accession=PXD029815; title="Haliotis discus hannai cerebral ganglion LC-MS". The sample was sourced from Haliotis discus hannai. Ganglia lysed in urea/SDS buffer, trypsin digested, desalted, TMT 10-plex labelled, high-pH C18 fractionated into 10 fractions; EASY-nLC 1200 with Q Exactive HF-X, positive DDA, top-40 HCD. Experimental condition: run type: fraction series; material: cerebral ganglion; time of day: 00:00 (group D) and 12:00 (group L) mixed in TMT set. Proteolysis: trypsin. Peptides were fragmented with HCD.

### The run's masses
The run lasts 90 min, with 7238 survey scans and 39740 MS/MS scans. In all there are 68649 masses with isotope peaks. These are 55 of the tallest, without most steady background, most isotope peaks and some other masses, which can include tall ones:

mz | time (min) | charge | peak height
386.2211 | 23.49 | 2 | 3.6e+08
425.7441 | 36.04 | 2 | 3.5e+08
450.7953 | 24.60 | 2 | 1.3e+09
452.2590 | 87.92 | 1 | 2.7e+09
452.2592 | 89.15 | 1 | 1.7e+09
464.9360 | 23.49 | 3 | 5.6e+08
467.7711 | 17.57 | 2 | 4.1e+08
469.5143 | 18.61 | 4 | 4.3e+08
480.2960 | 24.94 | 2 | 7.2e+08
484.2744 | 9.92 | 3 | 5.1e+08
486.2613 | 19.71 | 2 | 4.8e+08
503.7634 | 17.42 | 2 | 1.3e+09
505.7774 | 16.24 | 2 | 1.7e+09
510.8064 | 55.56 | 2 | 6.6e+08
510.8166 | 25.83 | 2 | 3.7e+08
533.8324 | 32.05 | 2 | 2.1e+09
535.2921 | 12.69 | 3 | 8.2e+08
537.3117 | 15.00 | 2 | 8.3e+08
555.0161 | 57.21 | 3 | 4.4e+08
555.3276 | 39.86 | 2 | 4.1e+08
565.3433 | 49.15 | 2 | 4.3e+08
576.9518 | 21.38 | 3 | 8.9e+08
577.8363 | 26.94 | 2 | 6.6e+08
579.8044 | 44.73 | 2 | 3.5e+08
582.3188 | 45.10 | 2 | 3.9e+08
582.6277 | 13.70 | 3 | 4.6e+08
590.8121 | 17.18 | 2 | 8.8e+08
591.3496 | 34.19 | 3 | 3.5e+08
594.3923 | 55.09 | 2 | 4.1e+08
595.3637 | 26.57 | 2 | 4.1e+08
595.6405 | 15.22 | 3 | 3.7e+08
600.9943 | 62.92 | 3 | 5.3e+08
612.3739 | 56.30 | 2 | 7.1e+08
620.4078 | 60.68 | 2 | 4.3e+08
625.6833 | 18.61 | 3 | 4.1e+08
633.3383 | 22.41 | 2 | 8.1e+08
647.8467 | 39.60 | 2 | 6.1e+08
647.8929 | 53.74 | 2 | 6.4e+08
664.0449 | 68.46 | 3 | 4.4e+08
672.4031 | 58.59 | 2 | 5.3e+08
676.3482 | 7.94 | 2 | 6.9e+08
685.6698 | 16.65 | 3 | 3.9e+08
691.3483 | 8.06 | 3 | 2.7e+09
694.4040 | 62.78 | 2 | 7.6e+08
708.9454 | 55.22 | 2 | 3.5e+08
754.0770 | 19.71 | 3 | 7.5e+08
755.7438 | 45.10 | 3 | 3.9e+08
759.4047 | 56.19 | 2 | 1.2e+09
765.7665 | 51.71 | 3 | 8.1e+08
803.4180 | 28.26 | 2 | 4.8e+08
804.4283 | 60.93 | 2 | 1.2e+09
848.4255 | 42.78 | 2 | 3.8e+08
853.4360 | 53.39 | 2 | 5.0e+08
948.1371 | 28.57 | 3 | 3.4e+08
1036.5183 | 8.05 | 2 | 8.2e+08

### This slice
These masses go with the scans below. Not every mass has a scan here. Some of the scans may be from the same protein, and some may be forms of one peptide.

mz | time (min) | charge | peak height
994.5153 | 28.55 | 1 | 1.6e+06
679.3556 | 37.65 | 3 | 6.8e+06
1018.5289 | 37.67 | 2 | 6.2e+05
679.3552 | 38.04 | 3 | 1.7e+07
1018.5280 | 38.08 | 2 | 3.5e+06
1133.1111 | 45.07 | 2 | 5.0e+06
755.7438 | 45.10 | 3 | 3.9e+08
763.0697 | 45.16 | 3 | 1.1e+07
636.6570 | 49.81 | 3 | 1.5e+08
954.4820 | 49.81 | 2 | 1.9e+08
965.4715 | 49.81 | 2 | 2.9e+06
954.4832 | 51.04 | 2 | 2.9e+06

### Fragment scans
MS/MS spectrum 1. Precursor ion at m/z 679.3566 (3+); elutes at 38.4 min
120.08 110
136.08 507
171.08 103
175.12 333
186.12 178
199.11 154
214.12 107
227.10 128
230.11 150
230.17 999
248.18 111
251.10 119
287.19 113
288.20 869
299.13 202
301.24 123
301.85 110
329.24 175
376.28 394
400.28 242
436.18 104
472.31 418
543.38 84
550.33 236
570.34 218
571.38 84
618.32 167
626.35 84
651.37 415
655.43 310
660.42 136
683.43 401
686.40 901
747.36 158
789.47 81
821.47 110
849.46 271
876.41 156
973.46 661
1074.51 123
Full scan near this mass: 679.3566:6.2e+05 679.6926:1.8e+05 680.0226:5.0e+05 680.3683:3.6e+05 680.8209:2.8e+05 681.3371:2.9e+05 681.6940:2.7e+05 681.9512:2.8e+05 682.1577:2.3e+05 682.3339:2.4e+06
Fragment ions:
* 175.12 = y1
* 288.20 = y2
* 618.32 = y5
* 747.36 = y6
* 876.41 = y7
* 973.46 = y8
* 1074.51 = y9
* 472.31 = b2
* 571.38 = b3
* 686.40 = b4
* 849.46 = b5
* 543.38 = a3
* 821.47 = a5
* 186.12 = internal-NV-CO
* 199.11 = internal-TP
* 214.12 = internal-NV
* 227.10 = internal-PE
* 136.08 = Imm-Y
* 230.17 = cleaved tag
Candidates, best first:
1. K[+229.1629]NVDYLTPEETNDLR, probability 99%
From: Hemocyanin type 1 (A0A7R6RYX0, Haliotis discus)

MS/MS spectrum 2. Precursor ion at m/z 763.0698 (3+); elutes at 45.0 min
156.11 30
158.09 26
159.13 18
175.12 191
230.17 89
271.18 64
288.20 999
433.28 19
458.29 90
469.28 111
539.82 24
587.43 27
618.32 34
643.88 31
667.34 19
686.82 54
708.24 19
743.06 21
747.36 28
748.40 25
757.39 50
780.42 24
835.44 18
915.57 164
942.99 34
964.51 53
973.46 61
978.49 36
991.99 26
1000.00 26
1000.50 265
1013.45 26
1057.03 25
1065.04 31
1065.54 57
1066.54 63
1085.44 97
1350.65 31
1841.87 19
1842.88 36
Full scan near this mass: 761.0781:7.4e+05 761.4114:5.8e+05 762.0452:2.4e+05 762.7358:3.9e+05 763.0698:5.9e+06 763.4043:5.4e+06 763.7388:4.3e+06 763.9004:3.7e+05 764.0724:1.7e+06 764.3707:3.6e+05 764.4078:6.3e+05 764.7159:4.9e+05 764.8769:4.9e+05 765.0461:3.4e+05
Fragment ions: none made
Candidates, best first: none found

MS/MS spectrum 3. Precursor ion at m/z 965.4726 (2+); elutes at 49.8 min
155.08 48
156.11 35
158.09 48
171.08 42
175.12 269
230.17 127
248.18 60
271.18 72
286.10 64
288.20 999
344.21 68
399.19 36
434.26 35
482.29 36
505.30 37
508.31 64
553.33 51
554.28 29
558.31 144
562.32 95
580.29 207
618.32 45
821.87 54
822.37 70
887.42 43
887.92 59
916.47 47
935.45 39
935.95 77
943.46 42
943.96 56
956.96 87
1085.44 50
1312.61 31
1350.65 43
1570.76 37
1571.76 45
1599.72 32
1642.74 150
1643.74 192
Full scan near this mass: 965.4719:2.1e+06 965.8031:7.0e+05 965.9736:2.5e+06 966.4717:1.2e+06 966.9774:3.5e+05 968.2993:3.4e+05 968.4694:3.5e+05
Fragment ions:
* 175.12 = y1
* 288.20 = y2
* 618.32 = y5
* 1350.65 = y11
* 344.21 = b1
* 580.29 = b3
* 1312.61 = b9
* 1642.74 = b12
* 158.09 = y1-NH3
* 271.18 = y2-NH3
* 956.96 = p-NH3(2+)
* 230.17 = cleaved tag
* 1643.74 = b12+i
Candidates, best first:
1. [+229.1629]-NVDYLTPEETNDLR and a sodium ion in place of a proton (+21.982 Da), position not fixed by the fragments, probability 40%
From: Hemocyanin type 1 (A0A7R6RYX0, Haliotis discus), if the peptide is right

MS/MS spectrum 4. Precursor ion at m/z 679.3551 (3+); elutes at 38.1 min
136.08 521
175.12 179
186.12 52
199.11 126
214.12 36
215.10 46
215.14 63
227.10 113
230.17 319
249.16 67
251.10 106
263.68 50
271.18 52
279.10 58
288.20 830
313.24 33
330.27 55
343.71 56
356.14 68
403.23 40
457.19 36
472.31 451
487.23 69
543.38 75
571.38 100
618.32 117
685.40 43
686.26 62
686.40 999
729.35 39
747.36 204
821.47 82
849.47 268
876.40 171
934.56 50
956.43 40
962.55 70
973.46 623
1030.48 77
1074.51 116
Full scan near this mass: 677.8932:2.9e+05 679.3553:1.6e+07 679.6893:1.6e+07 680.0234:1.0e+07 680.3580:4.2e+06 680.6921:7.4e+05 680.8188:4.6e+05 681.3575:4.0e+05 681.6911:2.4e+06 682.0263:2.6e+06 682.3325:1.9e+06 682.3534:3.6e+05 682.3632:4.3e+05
The same precursor as scan 1 and at about the same time. Recurring here: scan 1's b5, y1, y2, y5, y6, y7, y8 and y9.
Fragment ions:
* 175.12 = y1
* 288.20 = y2
* 403.23 = y3
* 618.32 = y5
* 747.36 = y6
* 876.40 = y7
* 973.46 = y8
* 487.23 = y8(2+)
* 1074.51 = y9
* 472.31 = b2
* 571.38 = b3
* 686.40 = b4
* 343.71 = b4(2+)
* 849.47 = b5
* 962.55 = b6
* 271.18 = y2-NH3
* 729.35 = y6-H2O
* 956.43 = y8-NH3
* 330.27 = a1
* 543.38 = a3
* 821.47 = a5
* 934.56 = a6
* 186.12 = internal-NV-CO
* 199.11 = internal-TP
* 214.12 = internal-NV
* 215.10 = internal-VD
* 215.14 = internal-LT
* 227.10 = internal-PE
* 251.10 = internal-DY-CO
* 279.10 = internal-DY
* 356.14 = internal-PEE
* 457.19 = internal-TPEE
* 686.26 = internal-PEETND
* 136.08 = Imm-Y
* 230.17 = cleaved tag
Candidates, best first:
1. K[+229.1629]NVDYLTPEETNDLR, probability 98%
From: Hemocyanin type 1 (A0A7R6RYX0, Haliotis discus)

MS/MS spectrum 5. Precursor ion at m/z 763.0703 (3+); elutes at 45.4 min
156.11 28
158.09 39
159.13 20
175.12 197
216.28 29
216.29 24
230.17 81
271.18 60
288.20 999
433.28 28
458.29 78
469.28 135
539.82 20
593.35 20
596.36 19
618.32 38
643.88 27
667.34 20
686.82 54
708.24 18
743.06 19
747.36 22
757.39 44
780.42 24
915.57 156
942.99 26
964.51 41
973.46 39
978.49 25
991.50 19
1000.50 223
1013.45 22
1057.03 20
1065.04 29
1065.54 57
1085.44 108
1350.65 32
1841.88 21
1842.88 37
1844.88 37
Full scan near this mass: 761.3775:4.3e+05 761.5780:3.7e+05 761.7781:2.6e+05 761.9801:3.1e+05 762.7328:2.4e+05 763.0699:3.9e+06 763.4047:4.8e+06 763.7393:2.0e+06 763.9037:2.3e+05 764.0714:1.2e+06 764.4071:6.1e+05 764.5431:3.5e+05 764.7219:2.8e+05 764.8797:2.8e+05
Fragment ions: none made
Candidates, best first: no peptide assigned

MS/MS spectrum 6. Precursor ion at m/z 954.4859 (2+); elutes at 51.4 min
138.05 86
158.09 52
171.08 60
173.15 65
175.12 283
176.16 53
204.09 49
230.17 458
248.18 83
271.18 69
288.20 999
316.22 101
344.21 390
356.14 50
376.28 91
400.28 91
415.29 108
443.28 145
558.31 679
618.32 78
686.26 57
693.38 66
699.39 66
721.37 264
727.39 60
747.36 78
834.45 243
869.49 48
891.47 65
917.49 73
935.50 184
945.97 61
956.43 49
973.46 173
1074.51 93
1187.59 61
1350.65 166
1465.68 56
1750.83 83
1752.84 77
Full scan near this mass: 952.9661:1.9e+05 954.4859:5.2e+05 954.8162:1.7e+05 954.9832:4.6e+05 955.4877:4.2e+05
Relative to scan 4, the neutral mass is about 128.09 Da lighter. The peaks in common include that scan's y1, y2, y5, y6, y8 and y9. Shifted by that mass: scan 4's b2 to 344.21 (b1 here), b3 to 443.28 (b2 here), b4 to 558.31 (b3 here), b5 to 721.37 (b4 here), b6 to 834.45 (b5 here).
Fragment ions:
* 175.12 = y1
* 288.20 = y2
* 618.32 = y5
* 747.36 = y6
* 973.46 = y8
* 1074.51 = y9
* 1187.59 = y10
* 1350.65 = y11
* 1465.68 = y12
* 344.21 = b1
* 443.28 = b2
* 558.31 = b3
* 721.37 = b4
* 834.45 = b5
* 935.50 = b6
* 158.09 = y1-NH3
* 271.18 = y2-NH3
* 956.43 = y8-NH3
* 917.49 = b6-H2O
* 316.22 = a1
* 415.29 = a2
* 693.38 = a4
* 945.97 = p-NH3(2+)
* 356.14 = internal-PEE
* 686.26 = internal-PEETND
* 230.17 = cleaved tag
Candidates, best first:
1. [+229.1629]-NVDYLTPEETNDLR, probability 99%
From: Hemocyanin type 1 (A0A7R6RYX0, Haliotis discus)

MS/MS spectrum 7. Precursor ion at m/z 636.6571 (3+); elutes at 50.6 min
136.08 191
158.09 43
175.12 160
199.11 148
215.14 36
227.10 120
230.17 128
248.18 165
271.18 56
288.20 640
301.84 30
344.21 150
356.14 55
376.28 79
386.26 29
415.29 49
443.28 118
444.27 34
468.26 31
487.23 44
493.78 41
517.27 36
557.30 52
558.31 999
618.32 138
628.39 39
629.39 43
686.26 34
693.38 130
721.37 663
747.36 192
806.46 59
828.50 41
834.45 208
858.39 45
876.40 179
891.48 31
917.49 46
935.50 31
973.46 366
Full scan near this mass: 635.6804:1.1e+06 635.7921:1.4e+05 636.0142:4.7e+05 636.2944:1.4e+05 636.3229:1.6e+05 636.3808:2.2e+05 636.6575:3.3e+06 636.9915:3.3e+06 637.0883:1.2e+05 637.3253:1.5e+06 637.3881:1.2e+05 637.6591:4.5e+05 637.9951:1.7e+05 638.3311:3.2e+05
The same neutral mass as scan 6, at another charge. The peaks in common include scan 6's b4, b5, b6, y1, y2, y5, y6 and y8.
Fragment ions:
* 175.12 = y1
* 288.20 = y2
* 517.27 = y4
* 618.32 = y5
* 747.36 = y6
* 876.40 = y7
* 973.46 = y8
* 487.23 = y8(2+)
* 344.21 = b1
* 443.28 = b2
* 558.31 = b3
* 721.37 = b4
* 834.45 = b5
* 935.50 = b6
* 158.09 = y1-NH3
* 271.18 = y2-NH3
* 858.39 = y7-H2O
* 917.49 = b6-H2O
* 415.29 = a2
* 693.38 = a4
* 806.46 = a5
* 199.11 = internal-TP
* 215.14 = internal-LT
* 227.10 = internal-PE
* 356.14 = internal-PEE
* 686.26 = internal-PEETND
* 136.08 = Imm-Y
* 230.17 = cleaved tag
Candidates, best first:
1. [+229.1629]-NVDYLTPEETNDLR, probability 99%
From: Hemocyanin type 1 (A0A7R6RYX0, Haliotis discus)

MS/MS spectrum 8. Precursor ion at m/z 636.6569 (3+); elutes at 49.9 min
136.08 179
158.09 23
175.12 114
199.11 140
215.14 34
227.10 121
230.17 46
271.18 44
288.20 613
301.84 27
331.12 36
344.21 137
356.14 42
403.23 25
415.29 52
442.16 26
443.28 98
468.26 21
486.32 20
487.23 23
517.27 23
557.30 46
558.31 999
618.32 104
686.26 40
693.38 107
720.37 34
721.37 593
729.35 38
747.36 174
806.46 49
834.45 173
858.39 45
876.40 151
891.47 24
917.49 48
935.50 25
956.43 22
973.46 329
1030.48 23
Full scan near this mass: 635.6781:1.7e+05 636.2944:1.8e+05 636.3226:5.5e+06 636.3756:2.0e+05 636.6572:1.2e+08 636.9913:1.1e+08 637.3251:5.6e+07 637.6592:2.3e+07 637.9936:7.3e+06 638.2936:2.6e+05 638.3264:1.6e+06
Same precursor as scan 7. Recurring here: that scan's y1, y2, y4, y5, y6, y7, y8 and y8(2+).
Fragment ions:
* 175.12 = y1
* 288.20 = y2
* 403.23 = y3
* 517.27 = y4
* 618.32 = y5
* 747.36 = y6
* 876.40 = y7
* 973.46 = y8
* 487.23 = y8(2+)
* 344.21 = b1
* 443.28 = b2
* 558.31 = b3
* 721.37 = b4
* 834.45 = b5
* 935.50 = b6
* 158.09 = y1-NH3
* 271.18 = y2-NH3
* 729.35 = y6-H2O
* 858.39 = y7-H2O
* 956.43 = y8-NH3
* 917.49 = b6-H2O
* 415.29 = a2
* 693.38 = a4
* 806.46 = a5
* 199.11 = internal-TP
* 215.14 = internal-LT
* 227.10 = internal-PE
* 331.12 = internal-TND
* 356.14 = internal-PEE
* 686.26 = internal-PEETND
* 136.08 = Imm-Y
* 230.17 = cleaved tag
Candidates, best first:
1. [+229.1629]-NVDYLTPEETNDLR, probability 99%
From: Hemocyanin type 1 (A0A7R6RYX0, Haliotis discus)

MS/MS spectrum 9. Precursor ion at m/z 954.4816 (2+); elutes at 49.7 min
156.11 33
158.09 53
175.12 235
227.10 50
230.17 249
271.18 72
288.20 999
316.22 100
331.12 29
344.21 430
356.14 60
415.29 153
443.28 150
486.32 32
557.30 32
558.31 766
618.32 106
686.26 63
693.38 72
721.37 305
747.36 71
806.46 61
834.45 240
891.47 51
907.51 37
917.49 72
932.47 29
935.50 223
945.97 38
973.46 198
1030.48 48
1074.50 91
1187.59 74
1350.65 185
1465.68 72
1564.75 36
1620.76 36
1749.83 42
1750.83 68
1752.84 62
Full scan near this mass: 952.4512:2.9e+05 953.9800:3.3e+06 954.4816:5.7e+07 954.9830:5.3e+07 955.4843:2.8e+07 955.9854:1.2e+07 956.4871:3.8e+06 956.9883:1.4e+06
Same neutral mass as scan 8, at another charge and at about the same time. The peaks in common include that scan's b4, b5, b6, y1, y2, y5, y6 and y8.
Fragment ions:
* 175.12 = y1
* 288.20 = y2
* 618.32 = y5
* 747.36 = y6
* 973.46 = y8
* 1074.50 = y9
* 1187.59 = y10
* 1350.65 = y11
* 1465.68 = y12
* 1564.75 = y13
* 344.21 = b1
* 443.28 = b2
* 558.31 = b3
* 721.37 = b4
* 834.45 = b5
* 935.50 = b6
* 1620.76 = b12
* 158.09 = y1-NH3
* 271.18 = y2-NH3
* 917.49 = b6-H2O
* 316.22 = a1
* 415.29 = a2
* 693.38 = a4
* 806.46 = a5
* 907.51 = a6
* 945.97 = p-NH3(2+)
* 227.10 = internal-PE
* 331.12 = internal-TND
* 356.14 = internal-PEE
* 686.26 = internal-PEETND
* 230.17 = cleaved tag
Candidates, best first:
1. [+229.1629]-NVDYLTPEETNDLR, probability 99%
From: Hemocyanin type 1 (A0A7R6RYX0, Haliotis discus)

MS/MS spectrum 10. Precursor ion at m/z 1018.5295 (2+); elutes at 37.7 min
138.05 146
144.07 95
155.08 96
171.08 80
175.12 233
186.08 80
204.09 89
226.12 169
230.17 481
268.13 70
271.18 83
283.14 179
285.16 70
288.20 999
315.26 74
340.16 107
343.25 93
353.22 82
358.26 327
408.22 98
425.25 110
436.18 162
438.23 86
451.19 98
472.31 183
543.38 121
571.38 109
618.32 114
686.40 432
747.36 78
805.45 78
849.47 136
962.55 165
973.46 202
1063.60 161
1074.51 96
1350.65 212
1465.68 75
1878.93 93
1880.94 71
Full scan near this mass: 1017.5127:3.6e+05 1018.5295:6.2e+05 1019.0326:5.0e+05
Same neutral mass as scan 4, at another charge and at about the same time. Recurring here: scan 4's b5, b6, y1, y2, y5, y6, y8 and y9.
Fragment ions:
* 175.12 = y1
* 288.20 = y2
* 618.32 = y5
* 747.36 = y6
* 973.46 = y8
* 1074.51 = y9
* 1350.65 = y11
* 1465.68 = y12
* 472.31 = b2
* 571.38 = b3
* 686.40 = b4
* 849.47 = b5
* 962.55 = b6
* 1063.60 = b7
* 271.18 = y2-NH3
* 543.38 = a3
* 230.17 = cleaved tag
Candidates, best first:
1. K[+229.1629]NVDYLTPEETNDLR, probability 95%
From: Hemocyanin type 1 (A0A7R6RYX0, Haliotis discus)

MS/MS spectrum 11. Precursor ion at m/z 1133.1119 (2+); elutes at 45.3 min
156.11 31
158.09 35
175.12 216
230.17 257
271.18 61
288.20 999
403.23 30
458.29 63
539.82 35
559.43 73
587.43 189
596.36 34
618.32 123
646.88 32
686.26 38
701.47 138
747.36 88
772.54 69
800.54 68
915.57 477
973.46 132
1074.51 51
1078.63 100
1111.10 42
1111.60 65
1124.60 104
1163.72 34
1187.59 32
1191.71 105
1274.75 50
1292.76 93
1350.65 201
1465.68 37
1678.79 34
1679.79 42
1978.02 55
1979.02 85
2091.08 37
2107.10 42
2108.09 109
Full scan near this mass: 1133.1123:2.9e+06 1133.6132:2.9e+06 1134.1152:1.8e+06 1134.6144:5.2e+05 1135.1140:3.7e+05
Compared with scan 1, the neutral mass is about 229.16 Da heavier. Shared peaks include that scan's y1, y2, y5, y6, y8 and y9. Moved by the same mass: scan 1's b2 to 701.47, b3 to 800.54, b4 to 915.57, b5 to 1078.63.
Fragment ions:
* 175.12 = y1
* 288.20 = y2
* 403.23 = y3
* 618.32 = y5
* 747.36 = y6
* 973.46 = y8
* 1074.51 = y9
* 1187.59 = y10
* 1350.65 = y11
* 1465.68 = y12
* 1678.79 = y14
* 587.43 = b1
* 701.47 = b2
* 800.54 = b3
* 915.57 = b4
* 1078.63 = b5
* 1191.71 = b6
* 1292.76 = b7
* 646.88 = b7(2+)
* 1978.02 = b13
* 158.09 = y1-NH3
* 271.18 = y2-NH3
* 1274.75 = b7-H2O
* 559.43 = a1
* 772.54 = a3
* 1163.72 = a6
* 1124.60 = p-NH3(2+)
* 686.26 = internal-PEETND
* 230.17 = cleaved tag
* 1679.79 = y14+i
* 1979.02 = b13+i
Candidates, best first:
1. [+229.1629]-K[+229.1629]NVDYLTPEETNDLR, probability 99%
From: Hemocyanin type 1 (A0A7R6RYX0, Haliotis discus)

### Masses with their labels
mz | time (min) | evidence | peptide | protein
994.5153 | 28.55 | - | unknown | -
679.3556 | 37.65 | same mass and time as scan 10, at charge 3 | K[+229.1629]NVDYLTPEETNDLR | Hemocyanin type 1 (A0A7R6RYX0)
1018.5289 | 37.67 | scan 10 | K[+229.1629]NVDYLTPEETNDLR | Hemocyanin type 1 (A0A7R6RYX0)
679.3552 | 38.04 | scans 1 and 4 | K[+229.1629]NVDYLTPEETNDLR | Hemocyanin type 1 (A0A7R6RYX0)
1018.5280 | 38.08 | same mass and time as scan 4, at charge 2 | K[+229.1629]NVDYLTPEETNDLR | Hemocyanin type 1 (A0A7R6RYX0)
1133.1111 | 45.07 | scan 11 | [+229.1629]-K[+229.1629]NVDYLTPEETNDLR | Hemocyanin type 1 (A0A7R6RYX0)
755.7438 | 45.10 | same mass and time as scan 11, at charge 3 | [+229.1629]-K[+229.1629]NVDYLTPEETNDLR | Hemocyanin type 1 (A0A7R6RYX0)
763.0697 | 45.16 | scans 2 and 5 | unknown | -
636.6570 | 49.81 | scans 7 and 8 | [+229.1629]-NVDYLTPEETNDLR | Hemocyanin type 1 (A0A7R6RYX0)
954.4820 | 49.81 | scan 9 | [+229.1629]-NVDYLTPEETNDLR | Hemocyanin type 1 (A0A7R6RYX0)
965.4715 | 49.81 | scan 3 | [+229.1629]-NVDYLTPEETNDLR plus a sodium ion in place of a proton (+21.982 Da), site not determined (only a guess) | Hemocyanin type 1 (A0A7R6RYX0), if the peptide is right
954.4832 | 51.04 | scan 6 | [+229.1629]-NVDYLTPEETNDLR | Hemocyanin type 1 (A0A7R6RYX0)

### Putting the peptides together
- Scans 1, 4, 6, 7, 8, 9, 10 and 11: 2 peptides of Hemocyanin type 1 (A0A7R6RYX0, Haliotis discus). These scans cover residues 857-871 of its 3420 residues. Scan 3 may belong here too.